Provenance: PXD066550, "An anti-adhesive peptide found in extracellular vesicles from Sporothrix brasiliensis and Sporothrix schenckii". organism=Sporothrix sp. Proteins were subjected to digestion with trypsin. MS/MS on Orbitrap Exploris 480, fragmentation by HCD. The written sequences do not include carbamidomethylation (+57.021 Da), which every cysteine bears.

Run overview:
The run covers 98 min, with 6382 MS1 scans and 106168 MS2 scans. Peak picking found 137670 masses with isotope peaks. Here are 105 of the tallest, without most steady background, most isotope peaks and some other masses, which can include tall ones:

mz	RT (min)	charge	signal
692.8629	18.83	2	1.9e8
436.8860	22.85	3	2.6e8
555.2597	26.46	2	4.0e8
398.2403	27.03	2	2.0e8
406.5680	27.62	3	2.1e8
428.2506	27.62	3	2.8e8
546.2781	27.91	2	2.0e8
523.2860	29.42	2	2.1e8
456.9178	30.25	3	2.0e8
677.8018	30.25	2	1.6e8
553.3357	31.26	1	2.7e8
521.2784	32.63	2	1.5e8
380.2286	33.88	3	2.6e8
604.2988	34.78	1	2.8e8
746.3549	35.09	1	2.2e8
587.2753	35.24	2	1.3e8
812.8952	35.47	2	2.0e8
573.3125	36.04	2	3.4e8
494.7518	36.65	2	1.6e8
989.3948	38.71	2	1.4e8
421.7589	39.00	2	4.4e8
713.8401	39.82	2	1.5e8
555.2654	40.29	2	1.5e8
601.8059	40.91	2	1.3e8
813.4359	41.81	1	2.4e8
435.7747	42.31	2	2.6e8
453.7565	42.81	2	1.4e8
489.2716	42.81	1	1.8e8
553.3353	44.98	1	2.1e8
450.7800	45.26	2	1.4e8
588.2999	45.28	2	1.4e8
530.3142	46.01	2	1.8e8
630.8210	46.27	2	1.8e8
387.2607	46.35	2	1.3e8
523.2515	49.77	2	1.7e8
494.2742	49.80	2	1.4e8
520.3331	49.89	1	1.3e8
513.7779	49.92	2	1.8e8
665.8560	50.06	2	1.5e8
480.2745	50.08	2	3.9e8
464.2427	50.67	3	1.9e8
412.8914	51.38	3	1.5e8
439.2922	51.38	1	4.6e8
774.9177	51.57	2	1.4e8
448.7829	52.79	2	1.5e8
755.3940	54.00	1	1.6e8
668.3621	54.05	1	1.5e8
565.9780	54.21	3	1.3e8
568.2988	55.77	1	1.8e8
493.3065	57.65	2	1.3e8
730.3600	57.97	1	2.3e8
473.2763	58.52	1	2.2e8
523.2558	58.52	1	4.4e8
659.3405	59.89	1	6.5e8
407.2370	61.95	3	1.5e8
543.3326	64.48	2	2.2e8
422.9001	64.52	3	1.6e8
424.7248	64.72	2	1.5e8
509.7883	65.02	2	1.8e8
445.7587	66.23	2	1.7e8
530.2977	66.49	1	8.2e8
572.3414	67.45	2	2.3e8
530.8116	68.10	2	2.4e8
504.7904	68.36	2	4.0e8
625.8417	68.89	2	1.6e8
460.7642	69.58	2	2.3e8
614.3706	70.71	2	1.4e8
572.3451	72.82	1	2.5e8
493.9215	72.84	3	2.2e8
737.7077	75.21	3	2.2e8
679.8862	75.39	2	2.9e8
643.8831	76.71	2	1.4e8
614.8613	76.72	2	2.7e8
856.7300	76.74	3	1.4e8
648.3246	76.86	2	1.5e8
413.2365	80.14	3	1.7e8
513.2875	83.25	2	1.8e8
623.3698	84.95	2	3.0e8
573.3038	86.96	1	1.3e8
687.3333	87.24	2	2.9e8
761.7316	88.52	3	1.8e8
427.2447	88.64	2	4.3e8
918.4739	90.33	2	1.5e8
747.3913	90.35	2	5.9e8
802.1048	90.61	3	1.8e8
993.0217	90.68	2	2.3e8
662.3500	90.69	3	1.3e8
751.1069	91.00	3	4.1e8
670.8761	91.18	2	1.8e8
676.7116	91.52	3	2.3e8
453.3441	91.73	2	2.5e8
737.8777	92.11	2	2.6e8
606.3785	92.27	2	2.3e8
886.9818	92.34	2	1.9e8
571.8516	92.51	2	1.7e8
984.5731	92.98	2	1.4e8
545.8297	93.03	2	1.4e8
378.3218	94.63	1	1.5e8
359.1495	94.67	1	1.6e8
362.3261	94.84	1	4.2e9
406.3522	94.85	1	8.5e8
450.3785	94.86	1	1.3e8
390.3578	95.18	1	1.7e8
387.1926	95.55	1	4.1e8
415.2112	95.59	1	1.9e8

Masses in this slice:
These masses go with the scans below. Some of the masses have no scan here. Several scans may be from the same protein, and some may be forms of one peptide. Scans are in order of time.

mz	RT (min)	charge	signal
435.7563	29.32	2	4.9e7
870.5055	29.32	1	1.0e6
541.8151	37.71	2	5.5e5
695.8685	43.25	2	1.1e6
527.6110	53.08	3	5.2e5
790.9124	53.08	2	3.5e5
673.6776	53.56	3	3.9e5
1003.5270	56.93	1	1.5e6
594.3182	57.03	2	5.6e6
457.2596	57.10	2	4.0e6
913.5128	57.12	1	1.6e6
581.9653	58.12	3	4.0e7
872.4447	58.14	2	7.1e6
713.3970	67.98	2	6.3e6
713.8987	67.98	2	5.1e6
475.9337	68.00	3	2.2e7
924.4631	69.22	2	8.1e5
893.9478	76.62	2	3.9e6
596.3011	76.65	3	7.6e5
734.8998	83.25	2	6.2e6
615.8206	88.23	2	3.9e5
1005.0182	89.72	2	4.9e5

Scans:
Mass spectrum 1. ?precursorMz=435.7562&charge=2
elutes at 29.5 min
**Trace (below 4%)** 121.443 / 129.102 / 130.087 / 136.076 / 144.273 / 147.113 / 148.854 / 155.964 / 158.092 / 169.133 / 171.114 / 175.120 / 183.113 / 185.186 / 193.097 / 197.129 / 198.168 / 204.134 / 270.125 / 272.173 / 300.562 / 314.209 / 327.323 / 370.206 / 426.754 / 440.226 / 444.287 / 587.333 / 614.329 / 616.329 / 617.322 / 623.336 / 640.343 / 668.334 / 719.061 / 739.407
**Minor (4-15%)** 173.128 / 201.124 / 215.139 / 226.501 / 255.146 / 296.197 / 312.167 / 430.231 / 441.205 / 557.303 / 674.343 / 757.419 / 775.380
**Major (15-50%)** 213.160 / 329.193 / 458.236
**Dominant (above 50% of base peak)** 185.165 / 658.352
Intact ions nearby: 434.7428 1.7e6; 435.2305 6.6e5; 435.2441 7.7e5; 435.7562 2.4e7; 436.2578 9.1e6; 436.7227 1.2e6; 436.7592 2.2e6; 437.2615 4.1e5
Peptide: LVTVEGPR, secure, 99%
From: 60S ribosomal protein L9B (RPL9B, A0ABP0CZ82, Sporothrix eucalyptigena)
Ion assignments:
y1-17: 158.092
internal-VT-28: 173.128
y1: 175.120
internal-VT-18: 183.113
a2: 185.165
internal-VT: 201.124
b2: 213.160
y2-17: 255.146
y2: 272.173
b3-18: 296.197
y3-17: 312.167
b3: 314.209
y3: 329.193
y7-18^2+: 370.206
precursor-18^2+: 426.754
y4-18: 440.226
y4-17: 441.205
y4: 458.236
y5: 557.303
y6-18: 640.343
y6: 658.352
y7-18: 739.407
y7: 757.419

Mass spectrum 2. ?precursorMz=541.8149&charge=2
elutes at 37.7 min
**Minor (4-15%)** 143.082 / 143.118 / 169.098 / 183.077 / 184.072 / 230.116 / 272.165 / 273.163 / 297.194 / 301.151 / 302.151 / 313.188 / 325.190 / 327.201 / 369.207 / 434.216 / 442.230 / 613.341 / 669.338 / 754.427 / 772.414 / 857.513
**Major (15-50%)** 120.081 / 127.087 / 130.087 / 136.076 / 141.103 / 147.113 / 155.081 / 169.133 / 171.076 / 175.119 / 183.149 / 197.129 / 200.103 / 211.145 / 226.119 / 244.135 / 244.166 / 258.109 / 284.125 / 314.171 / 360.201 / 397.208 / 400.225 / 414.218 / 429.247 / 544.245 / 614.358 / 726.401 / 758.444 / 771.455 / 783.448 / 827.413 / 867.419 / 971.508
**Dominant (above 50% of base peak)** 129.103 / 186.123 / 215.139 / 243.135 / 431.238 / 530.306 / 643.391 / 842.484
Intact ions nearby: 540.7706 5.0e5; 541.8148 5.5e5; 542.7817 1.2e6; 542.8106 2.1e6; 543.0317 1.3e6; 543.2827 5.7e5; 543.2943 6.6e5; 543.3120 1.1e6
Peptide: AGPVAEAQIVK, probable, 90%
From: Phosphatidylinositol-3-phosphatase SAC1 (rsd1, A0ABP0CZK3, Sporothrix eucalyptigena)
Ion assignments:
y1-18: 129.103
y1-17: 130.087
y1: 147.113
b3: 226.119
a4: 297.194
b4: 325.190
y7: 758.444
y8: 857.513

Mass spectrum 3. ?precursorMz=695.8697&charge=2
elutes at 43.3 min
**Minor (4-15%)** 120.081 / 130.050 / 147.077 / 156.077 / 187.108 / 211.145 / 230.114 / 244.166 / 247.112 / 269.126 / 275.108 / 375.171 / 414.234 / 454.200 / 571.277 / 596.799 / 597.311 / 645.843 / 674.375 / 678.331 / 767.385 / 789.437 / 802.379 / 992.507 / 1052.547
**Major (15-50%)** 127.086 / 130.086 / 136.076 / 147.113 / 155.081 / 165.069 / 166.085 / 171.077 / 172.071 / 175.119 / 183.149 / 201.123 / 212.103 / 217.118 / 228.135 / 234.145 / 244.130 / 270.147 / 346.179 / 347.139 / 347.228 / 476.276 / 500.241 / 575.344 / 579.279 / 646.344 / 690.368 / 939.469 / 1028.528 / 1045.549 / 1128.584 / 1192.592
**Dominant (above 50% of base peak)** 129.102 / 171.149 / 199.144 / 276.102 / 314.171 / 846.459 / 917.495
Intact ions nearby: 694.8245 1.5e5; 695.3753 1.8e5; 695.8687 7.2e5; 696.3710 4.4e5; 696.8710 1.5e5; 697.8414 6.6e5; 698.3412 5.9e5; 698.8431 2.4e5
Peptide: VVMQSGVDVEISK, secure, 99%
From: 60S ribosomal protein L9B (RPL9B, A0ABP0CZ82, Sporothrix eucalyptigena)
Ion assignments:
y1-18: 129.102
y1-17: 130.086
y1: 147.113
a2: 171.149
b2: 199.144
y2-17: 217.118
y2: 234.145
internal-SGV: 244.130
internal-VDV: 314.171
internal-MQS: 347.139
y3: 347.228
y4: 476.276
y5: 575.344
y11^2+: 596.799
y6: 690.368
y7: 789.437
y8: 846.459
y11: 1192.592

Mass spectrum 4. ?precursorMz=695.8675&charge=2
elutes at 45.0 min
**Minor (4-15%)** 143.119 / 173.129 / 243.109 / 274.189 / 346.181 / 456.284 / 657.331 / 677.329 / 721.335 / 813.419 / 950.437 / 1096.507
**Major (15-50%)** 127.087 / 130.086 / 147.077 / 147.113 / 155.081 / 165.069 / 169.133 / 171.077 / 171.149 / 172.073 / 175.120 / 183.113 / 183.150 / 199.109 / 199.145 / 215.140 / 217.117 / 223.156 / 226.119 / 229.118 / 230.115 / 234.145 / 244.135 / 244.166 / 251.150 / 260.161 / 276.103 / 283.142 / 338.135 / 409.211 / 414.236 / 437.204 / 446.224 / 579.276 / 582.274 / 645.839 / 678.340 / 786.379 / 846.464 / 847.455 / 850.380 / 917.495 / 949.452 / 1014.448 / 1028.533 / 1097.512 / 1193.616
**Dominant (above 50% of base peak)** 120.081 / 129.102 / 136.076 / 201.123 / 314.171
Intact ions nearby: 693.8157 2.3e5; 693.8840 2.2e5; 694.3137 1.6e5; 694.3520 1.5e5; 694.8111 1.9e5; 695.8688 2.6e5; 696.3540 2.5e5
Same precursor as scan 3, but 2 min later. Shared peaks include that scan's b2, y1, y2 and y8.
Peptide: VVMQSGVDVEISK, probable, 90%
From: 60S ribosomal protein L9B (RPL9B, A0ABP0CZ82, Sporothrix eucalyptigena)
Ion assignments:
y1-18: 129.102
y1-17: 130.086
y1: 147.113
a2: 171.149
b2: 199.145
y2-17: 217.117
y2: 234.145
y8: 846.464

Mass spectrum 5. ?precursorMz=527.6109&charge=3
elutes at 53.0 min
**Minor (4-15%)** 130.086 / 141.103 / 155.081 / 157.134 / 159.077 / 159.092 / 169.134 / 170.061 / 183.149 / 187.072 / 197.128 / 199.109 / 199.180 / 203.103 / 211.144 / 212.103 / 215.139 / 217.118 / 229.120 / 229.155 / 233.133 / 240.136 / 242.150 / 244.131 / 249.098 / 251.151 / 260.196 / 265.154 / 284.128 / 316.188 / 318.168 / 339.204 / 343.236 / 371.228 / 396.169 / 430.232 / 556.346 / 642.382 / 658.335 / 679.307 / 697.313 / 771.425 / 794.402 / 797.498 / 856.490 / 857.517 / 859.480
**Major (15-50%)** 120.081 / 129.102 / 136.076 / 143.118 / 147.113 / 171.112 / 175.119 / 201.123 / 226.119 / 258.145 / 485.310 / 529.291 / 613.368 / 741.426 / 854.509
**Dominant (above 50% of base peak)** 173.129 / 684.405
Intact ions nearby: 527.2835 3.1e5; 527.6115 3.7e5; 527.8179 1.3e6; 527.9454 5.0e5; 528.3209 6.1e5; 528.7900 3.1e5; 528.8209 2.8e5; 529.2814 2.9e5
Peptide: IHSEETLEIPEGVK, probable, 90%
From: 60S ribosomal protein L9B (RPL9B, A0ABP0CZ82, Sporothrix eucalyptigena)
Ion assignments:
y1-18: 129.102
y1-17: 130.086
y1: 147.113
y2-17: 229.155
b2: 251.151
y5^2+: 265.154
y5: 529.291
y6: 642.382
b6-18: 679.307
b6: 697.313
y7: 771.425

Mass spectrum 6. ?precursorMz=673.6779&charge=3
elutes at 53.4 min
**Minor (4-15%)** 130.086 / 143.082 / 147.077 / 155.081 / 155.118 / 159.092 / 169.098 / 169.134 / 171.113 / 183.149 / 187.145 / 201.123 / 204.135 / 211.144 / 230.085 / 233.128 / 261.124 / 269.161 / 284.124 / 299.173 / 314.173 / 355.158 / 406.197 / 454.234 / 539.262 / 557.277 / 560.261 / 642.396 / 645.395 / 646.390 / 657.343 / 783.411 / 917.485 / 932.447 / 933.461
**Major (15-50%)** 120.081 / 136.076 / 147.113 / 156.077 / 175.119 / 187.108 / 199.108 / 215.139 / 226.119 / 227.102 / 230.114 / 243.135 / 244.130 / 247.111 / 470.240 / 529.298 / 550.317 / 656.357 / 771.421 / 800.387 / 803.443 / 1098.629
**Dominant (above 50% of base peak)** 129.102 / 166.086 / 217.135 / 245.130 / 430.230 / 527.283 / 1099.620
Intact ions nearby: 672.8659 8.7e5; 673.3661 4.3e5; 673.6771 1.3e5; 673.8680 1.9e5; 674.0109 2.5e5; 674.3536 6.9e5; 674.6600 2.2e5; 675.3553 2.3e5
Compared with scan 5, the neutral mass is about 438.20 Da heavier. Recurring here: that scan's y1, y5 and y7.
Peptide: M[Oxidation]KYIHSEETLEIPEGVK, uncertain, 60%
From: 60S ribosomal protein L9B (RPL9B, A0ABP0CZ82, Sporothrix eucalyptigena), if the peptide is right
Ion assignments:
y1-18: 129.102
y1-17: 130.086
imm Y: 136.076
y1: 147.113
y5: 529.298
y7: 771.421

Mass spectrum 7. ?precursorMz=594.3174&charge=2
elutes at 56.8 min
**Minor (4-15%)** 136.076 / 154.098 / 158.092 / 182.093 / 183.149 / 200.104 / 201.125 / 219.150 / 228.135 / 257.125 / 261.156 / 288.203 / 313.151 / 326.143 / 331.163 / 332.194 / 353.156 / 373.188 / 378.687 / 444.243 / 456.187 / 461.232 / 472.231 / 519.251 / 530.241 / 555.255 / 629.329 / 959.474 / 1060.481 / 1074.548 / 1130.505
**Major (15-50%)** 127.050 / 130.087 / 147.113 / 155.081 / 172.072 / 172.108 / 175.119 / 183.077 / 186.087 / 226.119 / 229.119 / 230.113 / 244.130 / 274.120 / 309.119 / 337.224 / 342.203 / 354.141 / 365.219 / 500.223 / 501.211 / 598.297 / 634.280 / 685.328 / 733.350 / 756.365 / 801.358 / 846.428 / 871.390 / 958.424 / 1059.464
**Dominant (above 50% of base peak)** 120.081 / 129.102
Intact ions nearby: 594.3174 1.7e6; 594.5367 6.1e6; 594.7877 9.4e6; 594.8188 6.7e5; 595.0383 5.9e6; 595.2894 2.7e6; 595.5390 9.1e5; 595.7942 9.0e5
Peptide: IDLLVDQTDR, secure, 99%
From: Synaptobrevin homolog YKT6 (SEUCBS140593_006955, A0ABP0C9J7, Sporothrix eucalyptigena)
Ion assignments:
y1-17: 158.092
y1: 175.119
a2: 201.125
b2: 229.119
b3: 342.203
y3-18: 373.188
y4: 519.251
y5: 634.280
y6: 733.350
y7: 846.428
y9: 1074.548

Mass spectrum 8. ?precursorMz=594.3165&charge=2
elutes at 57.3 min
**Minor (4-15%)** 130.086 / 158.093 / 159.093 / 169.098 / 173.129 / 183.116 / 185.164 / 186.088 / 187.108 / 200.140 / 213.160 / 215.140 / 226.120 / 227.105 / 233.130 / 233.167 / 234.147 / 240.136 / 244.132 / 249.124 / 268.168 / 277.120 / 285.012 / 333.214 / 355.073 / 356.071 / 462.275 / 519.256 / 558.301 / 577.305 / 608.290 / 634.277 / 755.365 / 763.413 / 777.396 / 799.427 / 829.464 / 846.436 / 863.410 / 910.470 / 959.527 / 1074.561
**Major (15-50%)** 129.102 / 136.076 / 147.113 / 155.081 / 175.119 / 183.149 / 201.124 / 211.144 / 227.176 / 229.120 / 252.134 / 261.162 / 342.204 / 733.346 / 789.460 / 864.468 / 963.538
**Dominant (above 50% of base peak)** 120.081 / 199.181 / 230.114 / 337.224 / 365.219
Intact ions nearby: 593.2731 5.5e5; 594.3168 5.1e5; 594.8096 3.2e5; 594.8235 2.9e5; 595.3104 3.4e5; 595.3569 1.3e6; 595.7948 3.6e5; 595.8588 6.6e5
The same precursor as scan 7. The peaks in common include scan 7's b2, b3, y1, y4, y5, y6, y7 and y9.
Peptide: IDLLVDQTDR, probable, 90%
From: Synaptobrevin homolog YKT6 (SEUCBS140593_006955, A0ABP0C9J7, Sporothrix eucalyptigena)
Ion assignments:
y1-17: 158.093
y1: 175.119
a2: 201.124
b2: 229.120
b3: 342.204
y4: 519.256
y5: 634.277
y6: 733.346
y7: 846.436
y8: 959.527
y9: 1074.561

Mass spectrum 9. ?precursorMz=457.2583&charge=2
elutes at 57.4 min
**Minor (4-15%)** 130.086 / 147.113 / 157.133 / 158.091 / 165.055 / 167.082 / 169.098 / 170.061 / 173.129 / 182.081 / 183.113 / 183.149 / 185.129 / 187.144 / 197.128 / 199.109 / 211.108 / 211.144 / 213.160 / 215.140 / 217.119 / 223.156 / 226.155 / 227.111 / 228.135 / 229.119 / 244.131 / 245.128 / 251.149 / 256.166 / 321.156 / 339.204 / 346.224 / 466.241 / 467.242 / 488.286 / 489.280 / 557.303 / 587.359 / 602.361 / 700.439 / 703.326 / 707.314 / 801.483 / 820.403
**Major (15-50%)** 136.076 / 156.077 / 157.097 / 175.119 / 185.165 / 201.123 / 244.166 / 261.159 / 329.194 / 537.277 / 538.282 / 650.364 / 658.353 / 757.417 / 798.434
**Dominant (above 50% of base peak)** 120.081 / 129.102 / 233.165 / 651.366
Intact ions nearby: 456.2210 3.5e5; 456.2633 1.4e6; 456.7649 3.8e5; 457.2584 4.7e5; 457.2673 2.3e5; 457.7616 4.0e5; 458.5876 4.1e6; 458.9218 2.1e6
Compared with scan 1, this peptide measures about 43.00 Da heavier. The peaks in common include that scan's y1, y3, y5, y6 and y7. Moved by the same mass: scan 1's b2 to 256.166.
Peptide: [Carbamyl]-LVTVEGPR, probable, 85%
From: 60S ribosomal protein L9B (RPL9B, A0ABP0CZ82, Sporothrix eucalyptigena)
Ion assignments:
a1: 129.102
b1: 157.097
y1-17: 158.091
y1: 175.119
b2: 256.166
y3: 329.194
b3-18: 339.204
y5: 557.303
y6: 658.353
y7: 757.417

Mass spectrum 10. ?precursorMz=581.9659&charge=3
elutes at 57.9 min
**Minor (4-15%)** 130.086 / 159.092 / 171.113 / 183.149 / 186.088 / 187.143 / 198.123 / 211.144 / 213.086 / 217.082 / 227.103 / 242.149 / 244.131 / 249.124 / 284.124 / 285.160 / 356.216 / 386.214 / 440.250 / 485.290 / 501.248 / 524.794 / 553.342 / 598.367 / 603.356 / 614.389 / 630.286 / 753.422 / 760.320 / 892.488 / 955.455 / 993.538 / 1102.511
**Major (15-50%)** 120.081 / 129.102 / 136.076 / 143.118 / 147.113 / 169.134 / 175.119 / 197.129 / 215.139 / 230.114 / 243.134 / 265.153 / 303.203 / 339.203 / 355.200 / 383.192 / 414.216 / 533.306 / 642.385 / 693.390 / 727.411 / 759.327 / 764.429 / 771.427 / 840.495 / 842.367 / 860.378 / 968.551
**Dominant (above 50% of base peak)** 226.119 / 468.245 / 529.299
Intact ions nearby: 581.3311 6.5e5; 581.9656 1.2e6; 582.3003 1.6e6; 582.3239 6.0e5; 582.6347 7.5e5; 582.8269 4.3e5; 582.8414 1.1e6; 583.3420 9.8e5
Against scan 5, the neutral mass is about 163.07 Da heavier. Shared peaks include that scan's y1, y5, y5^2+, y6 and y7. Shifted by that mass: scan 5's b2 to 414.216 (b3 here), b6 to 860.378 (b7 here).
Peptide: YIHSEETLEIPEGVK, secure, 99%
From: 60S ribosomal protein L9B (RPL9B, A0ABP0CZ82, Sporothrix eucalyptigena)
Ion assignments:
y1-18: 129.102
y1-17: 130.086
imm Y: 136.076
y1: 147.113
y5^2+: 265.153
internal-PEG: 284.124
y3: 303.203
internal-LEI: 356.216
internal-PEGV: 383.192
y7^2+: 386.214
b3: 414.216
b4: 501.248
y5: 529.299
b5: 630.286
y6: 642.385
y7-18: 753.422
b6: 759.327
y7: 771.427
b7-18: 842.367
b7: 860.378
b8-18: 955.455
b9: 1102.511

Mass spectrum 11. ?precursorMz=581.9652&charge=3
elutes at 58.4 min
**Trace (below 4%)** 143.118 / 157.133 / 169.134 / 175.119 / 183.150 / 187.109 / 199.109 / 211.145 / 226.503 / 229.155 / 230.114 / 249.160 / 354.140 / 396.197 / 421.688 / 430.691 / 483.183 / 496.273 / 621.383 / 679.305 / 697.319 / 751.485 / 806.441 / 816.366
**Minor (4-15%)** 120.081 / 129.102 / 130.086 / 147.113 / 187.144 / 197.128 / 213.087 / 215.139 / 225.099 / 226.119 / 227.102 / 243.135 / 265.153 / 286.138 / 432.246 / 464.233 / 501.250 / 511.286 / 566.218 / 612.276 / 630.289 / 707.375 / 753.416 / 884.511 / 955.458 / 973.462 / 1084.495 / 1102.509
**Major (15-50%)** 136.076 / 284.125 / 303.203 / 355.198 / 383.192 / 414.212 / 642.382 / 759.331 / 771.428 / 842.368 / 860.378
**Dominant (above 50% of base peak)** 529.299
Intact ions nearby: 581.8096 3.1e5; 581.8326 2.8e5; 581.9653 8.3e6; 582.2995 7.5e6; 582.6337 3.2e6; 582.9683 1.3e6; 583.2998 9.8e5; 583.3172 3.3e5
The same precursor as scan 10. Recurring here: scan 10's b7, b9, y1, y3, y5, y5^2+, y6 and y7.
Peptide: YIHSEETLEIPEGVK, secure, 99%
From: 60S ribosomal protein L9B (RPL9B, A0ABP0CZ82, Sporothrix eucalyptigena)
Ion assignments:
y1-18: 129.102
y1-17: 130.086
imm Y: 136.076
y1: 147.113
internal-IP-28: 183.150
internal-TL-28: 187.144
internal-TL-18: 197.128
internal-PE-28: 199.109
internal-IP: 211.145
internal-TL: 215.139
internal-HS: 225.099
internal-PE: 227.102
y2-17: 229.155
internal-LE: 243.135
a2: 249.160
y5^2+: 265.153
internal-PEG: 284.125
internal-EGV: 286.138
y3: 303.203
internal-HSE: 354.140
internal-PEGV: 383.192
b3: 414.212
b7-18^2+: 421.688
b7^2+: 430.691
y4: 432.246
internal-HSEE: 483.183
b4: 501.250
y5-18: 511.286
y5: 529.299
b5-18: 612.276
b5: 630.289
y6: 642.382
y7-18: 753.416
b6: 759.331
y7: 771.428
b7-18: 842.368
b7: 860.378
y8: 884.511
b8-18: 955.458
b8: 973.462
b9-18: 1084.495
b9: 1102.509

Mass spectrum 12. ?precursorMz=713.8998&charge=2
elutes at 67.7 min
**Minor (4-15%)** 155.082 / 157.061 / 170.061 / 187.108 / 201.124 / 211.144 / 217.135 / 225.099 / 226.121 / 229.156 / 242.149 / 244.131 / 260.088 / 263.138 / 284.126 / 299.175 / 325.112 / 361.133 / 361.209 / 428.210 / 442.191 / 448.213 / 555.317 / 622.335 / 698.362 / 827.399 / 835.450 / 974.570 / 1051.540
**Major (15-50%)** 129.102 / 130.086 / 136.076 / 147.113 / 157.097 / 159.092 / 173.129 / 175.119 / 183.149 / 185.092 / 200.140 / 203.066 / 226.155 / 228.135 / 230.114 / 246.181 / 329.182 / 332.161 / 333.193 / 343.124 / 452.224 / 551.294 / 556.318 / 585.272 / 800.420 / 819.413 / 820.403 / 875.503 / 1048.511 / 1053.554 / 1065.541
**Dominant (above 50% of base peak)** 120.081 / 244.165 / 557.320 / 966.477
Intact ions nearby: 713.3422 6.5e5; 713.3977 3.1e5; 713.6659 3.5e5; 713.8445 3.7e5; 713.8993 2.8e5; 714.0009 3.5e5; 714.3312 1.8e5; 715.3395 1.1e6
Peptide: NLSHVAVNFSLPK with an M+1 precursor, secure, 99%
From: 60S ribosomal protein L9B (RPL9B, A0ABP0CZ82, Sporothrix eucalyptigena)
Ion assignments:
imm F: 120.081
y1-18: 129.102
y1-17: 130.086
y1: 147.113
a2: 200.140
y2-18: 226.155
b2: 228.135
y2: 244.165
b7^2+: 361.209
b4: 452.224
b5: 551.294
y10^2+: 556.318
b6: 622.335
b8: 835.450
y8: 875.503
y9: 974.570
b10-18: 1051.540

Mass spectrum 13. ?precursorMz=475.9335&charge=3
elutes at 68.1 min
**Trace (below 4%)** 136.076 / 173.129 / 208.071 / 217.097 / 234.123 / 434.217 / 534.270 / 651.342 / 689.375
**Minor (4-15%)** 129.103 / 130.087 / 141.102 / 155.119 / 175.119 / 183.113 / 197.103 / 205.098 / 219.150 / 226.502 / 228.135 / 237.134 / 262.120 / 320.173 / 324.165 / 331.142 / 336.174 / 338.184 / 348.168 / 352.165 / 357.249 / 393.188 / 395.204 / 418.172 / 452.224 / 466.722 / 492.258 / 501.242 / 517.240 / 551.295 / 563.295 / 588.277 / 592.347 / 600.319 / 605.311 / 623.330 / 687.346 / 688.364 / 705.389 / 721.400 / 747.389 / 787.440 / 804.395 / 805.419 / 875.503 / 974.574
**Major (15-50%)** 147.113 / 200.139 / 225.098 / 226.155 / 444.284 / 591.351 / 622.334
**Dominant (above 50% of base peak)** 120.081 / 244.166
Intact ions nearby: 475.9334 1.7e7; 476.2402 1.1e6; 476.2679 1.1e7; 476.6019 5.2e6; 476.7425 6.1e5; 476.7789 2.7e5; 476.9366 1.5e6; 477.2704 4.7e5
Peptide: NLSHVAVNFSLPK, secure, 99%
From: 60S ribosomal protein L9B (RPL9B, A0ABP0CZ82, Sporothrix eucalyptigena)
Ion assignments:
imm F: 120.081
y1-18: 129.103
y1-17: 130.087
y1: 147.113
internal-SH-28: 197.103
a2: 200.139
internal-SH: 225.098
y2-18: 226.155
b2: 228.135
internal-NF-28: 234.123
internal-HV: 237.134
y2: 244.166
internal-NF: 262.120
internal-LSH-18: 320.173
internal-SHV: 324.165
internal-LSH: 338.184
y3: 357.249
internal-SHVA: 395.204
b4-18: 434.217
y4: 444.284
b4: 452.224
b5-17: 534.270
b5: 551.295
y5: 591.351
b6-17: 605.311
b6: 622.334
y6-17: 688.364
y6: 705.389
b7: 721.400
y7-17: 787.440
y8: 875.503
y9: 974.574

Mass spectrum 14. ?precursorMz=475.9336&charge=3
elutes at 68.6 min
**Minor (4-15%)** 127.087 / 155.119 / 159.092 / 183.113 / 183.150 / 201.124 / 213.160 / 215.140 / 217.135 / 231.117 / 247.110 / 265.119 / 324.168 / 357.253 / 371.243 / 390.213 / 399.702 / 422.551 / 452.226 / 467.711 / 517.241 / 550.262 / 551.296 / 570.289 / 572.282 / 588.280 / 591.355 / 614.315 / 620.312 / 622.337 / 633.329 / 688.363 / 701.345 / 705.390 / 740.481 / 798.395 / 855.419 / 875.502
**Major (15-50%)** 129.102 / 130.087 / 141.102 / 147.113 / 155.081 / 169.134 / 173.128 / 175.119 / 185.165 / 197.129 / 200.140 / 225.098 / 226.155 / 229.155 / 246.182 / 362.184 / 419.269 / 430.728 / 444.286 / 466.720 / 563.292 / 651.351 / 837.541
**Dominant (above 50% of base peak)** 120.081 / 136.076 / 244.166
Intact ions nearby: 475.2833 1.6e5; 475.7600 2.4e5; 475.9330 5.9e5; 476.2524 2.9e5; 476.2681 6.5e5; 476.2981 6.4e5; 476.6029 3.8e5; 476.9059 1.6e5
The same precursor as scan 13. Recurring here: scan 13's b6, y1, y2, y3, y4, y5, y6 and y8.
Peptide: NLSHVAVNFSLPK, secure, 99%
From: 60S ribosomal protein L9B (RPL9B, A0ABP0CZ82, Sporothrix eucalyptigena)
Ion assignments:
imm F: 120.081
y1-18: 129.102
y1-17: 130.087
y1: 147.113
a2: 200.140
y2-18: 226.155
y2: 244.166
internal-SHV: 324.168
y3: 357.253
y4: 444.286
b4: 452.226
b5: 551.296
y5: 591.355
b6: 622.337
y6-17: 688.363
y6: 705.390
y8: 875.502

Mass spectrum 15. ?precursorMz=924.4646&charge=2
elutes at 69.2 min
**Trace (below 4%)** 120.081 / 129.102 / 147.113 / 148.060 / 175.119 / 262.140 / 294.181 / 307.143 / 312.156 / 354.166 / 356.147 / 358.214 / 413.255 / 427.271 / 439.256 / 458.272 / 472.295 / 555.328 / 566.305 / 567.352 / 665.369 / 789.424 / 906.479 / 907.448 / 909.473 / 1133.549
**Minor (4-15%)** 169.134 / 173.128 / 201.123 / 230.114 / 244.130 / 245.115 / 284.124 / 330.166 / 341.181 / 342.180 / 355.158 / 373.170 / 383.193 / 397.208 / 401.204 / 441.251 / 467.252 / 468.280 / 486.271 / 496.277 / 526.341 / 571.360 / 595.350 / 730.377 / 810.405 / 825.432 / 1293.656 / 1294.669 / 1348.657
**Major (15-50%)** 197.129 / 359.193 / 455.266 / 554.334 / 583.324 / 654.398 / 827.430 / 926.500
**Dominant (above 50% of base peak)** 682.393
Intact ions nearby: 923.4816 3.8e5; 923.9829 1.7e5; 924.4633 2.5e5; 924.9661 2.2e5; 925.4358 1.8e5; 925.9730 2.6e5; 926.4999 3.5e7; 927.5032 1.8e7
Peptide: SLEAVSQSAADIQQICK, probable, 85%
From: 60S ribosomal protein L9B (RPL9B, A0ABP0CZ82, Sporothrix eucalyptigena)
Ion assignments:
y1-18: 129.102
y1: 147.113
a2: 173.128
b2: 201.123
y2: 307.143
b3-18: 312.156
b3: 330.166
b4-18: 383.193
b4: 401.204
y6: 789.424
y10: 1133.549
y12: 1348.657

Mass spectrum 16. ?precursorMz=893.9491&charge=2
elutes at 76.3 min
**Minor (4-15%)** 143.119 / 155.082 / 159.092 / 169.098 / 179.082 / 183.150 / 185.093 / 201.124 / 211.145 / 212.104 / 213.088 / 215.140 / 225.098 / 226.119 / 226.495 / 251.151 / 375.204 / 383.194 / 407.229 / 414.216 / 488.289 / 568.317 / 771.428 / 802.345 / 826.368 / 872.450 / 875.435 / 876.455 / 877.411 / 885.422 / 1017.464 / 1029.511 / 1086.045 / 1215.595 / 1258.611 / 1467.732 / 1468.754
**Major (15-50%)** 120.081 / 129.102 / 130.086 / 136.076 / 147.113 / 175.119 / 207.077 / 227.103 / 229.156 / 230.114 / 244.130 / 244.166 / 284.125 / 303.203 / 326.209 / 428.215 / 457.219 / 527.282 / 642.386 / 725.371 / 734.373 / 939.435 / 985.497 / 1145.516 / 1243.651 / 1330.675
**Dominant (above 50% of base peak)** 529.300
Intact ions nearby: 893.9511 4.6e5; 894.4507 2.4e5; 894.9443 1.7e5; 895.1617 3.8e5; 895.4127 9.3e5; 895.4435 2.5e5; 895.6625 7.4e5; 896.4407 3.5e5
Compared with scan 10, this peptide measures about 43.01 Da heavier. Recurring here: that scan's y1, y3, y5, y6 and y7. Shifted by that mass: that scan's b3 to 457.219, b6 to 802.345, b9 to 1145.516.
Peptide: [Carbamyl]-YIHSEETLEIPEGVK, probable, 85%
From: 60S ribosomal protein L9B (RPL9B, A0ABP0CZ82, Sporothrix eucalyptigena)
Ion assignments:
y1-18: 129.102
y1-17: 130.086
imm Y: 136.076
y1: 147.113
a1: 179.082
internal-IP-28: 183.150
b1: 207.077
internal-IP: 211.145
internal-TL: 215.140
internal-HS: 225.098
internal-PE: 227.103
y2-17: 229.156
internal-IH: 251.151
internal-PEG: 284.125
y3: 303.203
internal-PEGV: 383.194
b3: 457.219
y5: 529.300
y6: 642.386
y13-18^2+: 725.371
y13^2+: 734.373
y7: 771.428
b6: 802.345
b9: 1145.516
y11: 1243.651
b10: 1258.611
y12: 1330.675
y13: 1467.732

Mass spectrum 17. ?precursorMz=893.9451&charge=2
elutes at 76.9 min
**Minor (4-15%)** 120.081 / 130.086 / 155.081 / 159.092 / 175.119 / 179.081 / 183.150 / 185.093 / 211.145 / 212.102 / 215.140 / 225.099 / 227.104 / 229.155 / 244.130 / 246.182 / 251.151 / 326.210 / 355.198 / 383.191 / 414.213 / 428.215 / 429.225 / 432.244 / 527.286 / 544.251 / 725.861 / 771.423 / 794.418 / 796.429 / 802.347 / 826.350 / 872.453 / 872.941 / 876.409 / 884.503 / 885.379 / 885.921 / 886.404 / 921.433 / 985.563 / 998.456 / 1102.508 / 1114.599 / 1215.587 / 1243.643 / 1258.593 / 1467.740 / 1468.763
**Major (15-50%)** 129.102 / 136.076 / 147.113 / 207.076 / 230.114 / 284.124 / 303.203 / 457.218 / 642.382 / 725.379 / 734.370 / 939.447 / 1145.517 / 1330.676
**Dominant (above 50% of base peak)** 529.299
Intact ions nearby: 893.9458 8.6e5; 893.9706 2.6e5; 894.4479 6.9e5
The same precursor as scan 16. The peaks in common include scan 16's y3, y5, y6, y7, y11, y12, y13 and y13^2+.
Peptide: [Carbamyl]-YIHSEETLEIPEGVK, probable, 90%
From: 60S ribosomal protein L9B (RPL9B, A0ABP0CZ82, Sporothrix eucalyptigena)
Ion assignments:
y1-18: 129.102
y1-17: 130.086
imm Y: 136.076
y1: 147.113
a1: 179.081
internal-IP-28: 183.150
b1: 207.076
internal-IP: 211.145
internal-TL: 215.140
internal-HS: 225.099
internal-PE: 227.104
y2-17: 229.155
y2: 246.182
internal-IH: 251.151
internal-PEG: 284.124
y3: 303.203
internal-PEGV: 383.191
a3: 429.225
y4: 432.244
b3: 457.218
y5: 529.299
b4: 544.251
y6: 642.382
y13-17^2+: 725.861
y13^2+: 734.370
y7: 771.423
b6: 802.347
y8: 884.503
b7-18: 885.379
y9: 985.563
b8-18: 998.456
y10: 1114.599
b9: 1145.517
y11: 1243.643
b10: 1258.593
y12: 1330.676
y13: 1467.740

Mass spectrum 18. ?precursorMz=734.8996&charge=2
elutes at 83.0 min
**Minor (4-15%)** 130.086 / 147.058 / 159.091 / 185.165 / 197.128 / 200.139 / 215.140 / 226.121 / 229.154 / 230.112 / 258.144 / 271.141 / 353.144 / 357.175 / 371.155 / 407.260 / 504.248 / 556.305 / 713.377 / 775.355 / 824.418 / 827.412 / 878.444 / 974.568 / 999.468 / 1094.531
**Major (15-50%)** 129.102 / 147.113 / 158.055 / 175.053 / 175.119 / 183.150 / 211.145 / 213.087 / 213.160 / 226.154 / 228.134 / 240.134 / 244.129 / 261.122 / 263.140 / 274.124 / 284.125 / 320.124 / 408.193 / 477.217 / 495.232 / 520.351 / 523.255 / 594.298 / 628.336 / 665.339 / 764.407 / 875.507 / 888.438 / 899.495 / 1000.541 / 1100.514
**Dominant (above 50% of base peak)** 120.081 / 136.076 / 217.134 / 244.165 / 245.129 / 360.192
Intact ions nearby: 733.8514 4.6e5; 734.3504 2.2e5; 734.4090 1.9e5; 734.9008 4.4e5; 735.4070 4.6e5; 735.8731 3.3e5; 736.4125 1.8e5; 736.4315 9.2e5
Compared with scan 14, the neutral mass is about 43.01 Da heavier. The peaks in common include that scan's y1, y2 and y8. Moved by the same mass: that scan's b4 to 495.232, b5 to 594.298, b6 to 665.339.
Peptide: [Carbamyl]-NLSHVAVNFSLPK, probable, 85%
From: 60S ribosomal protein L9B (RPL9B, A0ABP0CZ82, Sporothrix eucalyptigena)
Ion assignments:
imm F: 120.081
y1-18: 129.102
y1-17: 130.086
y1: 147.113
b1: 158.055
y2-18: 226.154
y2: 244.165
b2: 271.141
b4-18: 477.217
b4: 495.232
b5: 594.298
b6: 665.339
b7: 764.407
y8: 875.507
b8: 878.444
y9: 974.568
b10-18: 1094.531

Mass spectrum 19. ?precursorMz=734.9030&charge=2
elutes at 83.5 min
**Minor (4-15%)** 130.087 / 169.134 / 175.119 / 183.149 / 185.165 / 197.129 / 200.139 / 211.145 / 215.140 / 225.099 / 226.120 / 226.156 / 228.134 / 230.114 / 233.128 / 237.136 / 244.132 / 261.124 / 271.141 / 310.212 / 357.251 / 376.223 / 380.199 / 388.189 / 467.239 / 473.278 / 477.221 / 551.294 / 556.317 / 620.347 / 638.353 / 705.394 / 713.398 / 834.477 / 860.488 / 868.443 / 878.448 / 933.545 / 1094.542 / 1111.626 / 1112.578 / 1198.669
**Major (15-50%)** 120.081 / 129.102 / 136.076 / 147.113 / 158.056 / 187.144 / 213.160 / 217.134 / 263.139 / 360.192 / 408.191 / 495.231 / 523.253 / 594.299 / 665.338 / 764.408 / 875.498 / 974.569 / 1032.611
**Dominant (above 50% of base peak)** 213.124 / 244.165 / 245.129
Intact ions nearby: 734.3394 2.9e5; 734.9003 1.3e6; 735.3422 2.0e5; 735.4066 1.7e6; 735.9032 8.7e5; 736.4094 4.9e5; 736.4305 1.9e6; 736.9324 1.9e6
Same precursor as scan 18. The peaks in common include that scan's b5, b6, b7, b8, y1, y2, y8 and y9.
Peptide: [Carbamyl]-NLSHVAVNFSLPK, probable, 90%
From: 60S ribosomal protein L9B (RPL9B, A0ABP0CZ82, Sporothrix eucalyptigena)
Ion assignments:
imm F: 120.081
y1-18: 129.102
y1-17: 130.087
y1: 147.113
b1: 158.056
y2-18: 226.156
y2: 244.165
b2: 271.141
y3: 357.251
a4: 467.239
b4-18: 477.221
b4: 495.231
y10^2+: 556.317
b5: 594.299
b6: 665.338
y6: 705.394
b7: 764.408
y8: 875.498
b8: 878.448
y9: 974.569
b10-18: 1094.542
y10: 1111.626
y11: 1198.669

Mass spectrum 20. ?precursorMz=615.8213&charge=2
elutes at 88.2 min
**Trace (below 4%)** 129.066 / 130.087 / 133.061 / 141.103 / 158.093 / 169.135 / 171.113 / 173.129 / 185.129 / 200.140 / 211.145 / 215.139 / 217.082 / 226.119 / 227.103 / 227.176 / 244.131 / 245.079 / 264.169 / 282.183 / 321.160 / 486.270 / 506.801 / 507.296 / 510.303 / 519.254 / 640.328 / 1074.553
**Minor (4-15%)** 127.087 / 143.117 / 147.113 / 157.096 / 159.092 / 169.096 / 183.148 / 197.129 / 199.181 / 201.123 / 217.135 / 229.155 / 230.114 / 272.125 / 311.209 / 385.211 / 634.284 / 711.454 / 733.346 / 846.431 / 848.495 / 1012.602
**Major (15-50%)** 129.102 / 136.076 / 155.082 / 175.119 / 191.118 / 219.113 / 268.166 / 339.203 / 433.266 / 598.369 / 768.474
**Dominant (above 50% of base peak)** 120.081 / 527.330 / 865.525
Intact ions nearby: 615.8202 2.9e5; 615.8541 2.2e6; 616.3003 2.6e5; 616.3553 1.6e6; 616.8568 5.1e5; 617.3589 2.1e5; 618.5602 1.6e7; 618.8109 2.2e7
Peptide: [Carbamyl]-IDLLVDQTDR, uncertain, 40%
From: Synaptobrevin homolog YKT6 (SEUCBS140593_006955, A0ABP0C9J7, Sporothrix eucalyptigena), if the peptide is right
Ion assignments:
a1: 129.102
b1: 157.096
y1-17: 158.093
y1: 175.119
a2: 244.131
b2: 272.125
b3: 385.211
y4: 519.254
y5: 634.284
y6: 733.346
y7: 846.431
y9: 1074.553

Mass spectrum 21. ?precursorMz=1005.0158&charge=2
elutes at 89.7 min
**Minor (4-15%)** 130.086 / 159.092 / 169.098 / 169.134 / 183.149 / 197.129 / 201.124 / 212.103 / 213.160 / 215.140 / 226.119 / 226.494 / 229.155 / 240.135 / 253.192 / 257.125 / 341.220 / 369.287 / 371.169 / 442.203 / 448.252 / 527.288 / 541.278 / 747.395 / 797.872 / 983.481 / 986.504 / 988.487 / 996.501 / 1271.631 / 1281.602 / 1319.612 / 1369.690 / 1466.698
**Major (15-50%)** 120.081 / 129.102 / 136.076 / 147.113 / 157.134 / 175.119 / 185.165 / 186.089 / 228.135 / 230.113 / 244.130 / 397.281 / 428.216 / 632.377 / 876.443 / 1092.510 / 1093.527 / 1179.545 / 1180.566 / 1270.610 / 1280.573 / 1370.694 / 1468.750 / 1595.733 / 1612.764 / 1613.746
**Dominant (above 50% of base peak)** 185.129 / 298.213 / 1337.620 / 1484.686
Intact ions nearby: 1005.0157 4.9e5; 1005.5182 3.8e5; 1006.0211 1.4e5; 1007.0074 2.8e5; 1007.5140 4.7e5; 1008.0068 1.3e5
Peptide: ALLVQFGTSSEEDALSSVR, secure, 99%
From: Synaptobrevin homolog YKT6 (SEUCBS140593_006955, A0ABP0C9J7, Sporothrix eucalyptigena)
Ion assignments:
imm F: 120.081
a2: 157.134
y1: 175.119
b2: 185.129
internal-LV-28: 185.165
internal-LS: 201.124
internal-LV: 213.160
internal-VQ: 228.135
b3: 298.213
internal-LVQ: 341.220
a4: 369.287
b4: 397.281
y4: 448.252
y6: 632.377
y7: 747.395
y15-18^2+: 797.872
y8: 876.443
precursor-17^2+: 996.501
y10: 1092.510
y11: 1179.545
y13-18: 1319.612
y13: 1337.620
y14: 1484.686
y15-17: 1595.733

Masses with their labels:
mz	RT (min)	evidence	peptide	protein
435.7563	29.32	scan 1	LVTVEGPR	RPL9B
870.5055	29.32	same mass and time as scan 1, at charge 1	LVTVEGPR	RPL9B
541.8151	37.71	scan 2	AGPVAEAQIVK	rsd1
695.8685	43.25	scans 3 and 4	VVMQSGVDVEISK	RPL9B
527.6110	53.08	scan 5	IHSEETLEIPEGVK	RPL9B
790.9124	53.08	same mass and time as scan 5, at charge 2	IHSEETLEIPEGVK	RPL9B
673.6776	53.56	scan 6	M[Oxidation]KYIHSEETLEIPEGVK (uncertain)	RPL9B, if the peptide is right
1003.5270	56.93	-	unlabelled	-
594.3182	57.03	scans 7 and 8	IDLLVDQTDR	Synaptobrevin homolog YKT6 (A0ABP0C9J7)
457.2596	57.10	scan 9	[Carbamyl]-LVTVEGPR	RPL9B
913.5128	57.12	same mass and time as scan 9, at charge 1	[Carbamyl]-LVTVEGPR	RPL9B
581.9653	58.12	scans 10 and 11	YIHSEETLEIPEGVK	RPL9B
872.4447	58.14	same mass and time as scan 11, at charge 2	YIHSEETLEIPEGVK	RPL9B
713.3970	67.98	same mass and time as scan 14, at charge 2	NLSHVAVNFSLPK	RPL9B
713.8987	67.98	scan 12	NLSHVAVNFSLPK with an M+1 precursor	RPL9B
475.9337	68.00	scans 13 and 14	NLSHVAVNFSLPK	RPL9B
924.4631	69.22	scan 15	SLEAVSQSAADIQQICK	RPL9B
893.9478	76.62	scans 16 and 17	[Carbamyl]-YIHSEETLEIPEGVK	RPL9B
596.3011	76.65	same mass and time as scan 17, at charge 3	[Carbamyl]-YIHSEETLEIPEGVK	RPL9B
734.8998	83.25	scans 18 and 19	[Carbamyl]-NLSHVAVNFSLPK	RPL9B
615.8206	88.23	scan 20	[Carbamyl]-IDLLVDQTDR (only a guess)	Synaptobrevin homolog YKT6 (A0ABP0C9J7), if the peptide is right
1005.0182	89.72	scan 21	ALLVQFGTSSEEDALSSVR	Synaptobrevin homolog YKT6 (A0ABP0C9J7)

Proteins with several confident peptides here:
- Scans 1, 3, 4, 5, 9, 10, 11, 12, 13, 14, 15, 16, 17, 18 and 19: 6 peptides of 60S ribosomal protein L9B (RPL9B, A0ABP0CZ82, Sporothrix eucalyptigena). These scans cover residues 3-17, 24-31, 37-49, 128-140 and 152-168 of its 192 residues. Scan 6 may belong here too.
- Scans 7, 8 and 21: 2 peptides of Synaptobrevin homolog YKT6 (SEUCBS140593_006955, A0ABP0C9J7, Sporothrix eucalyptigena). These scans cover residues 137-155 and 179-188 of its 235 residues. Scan 20 may belong here too.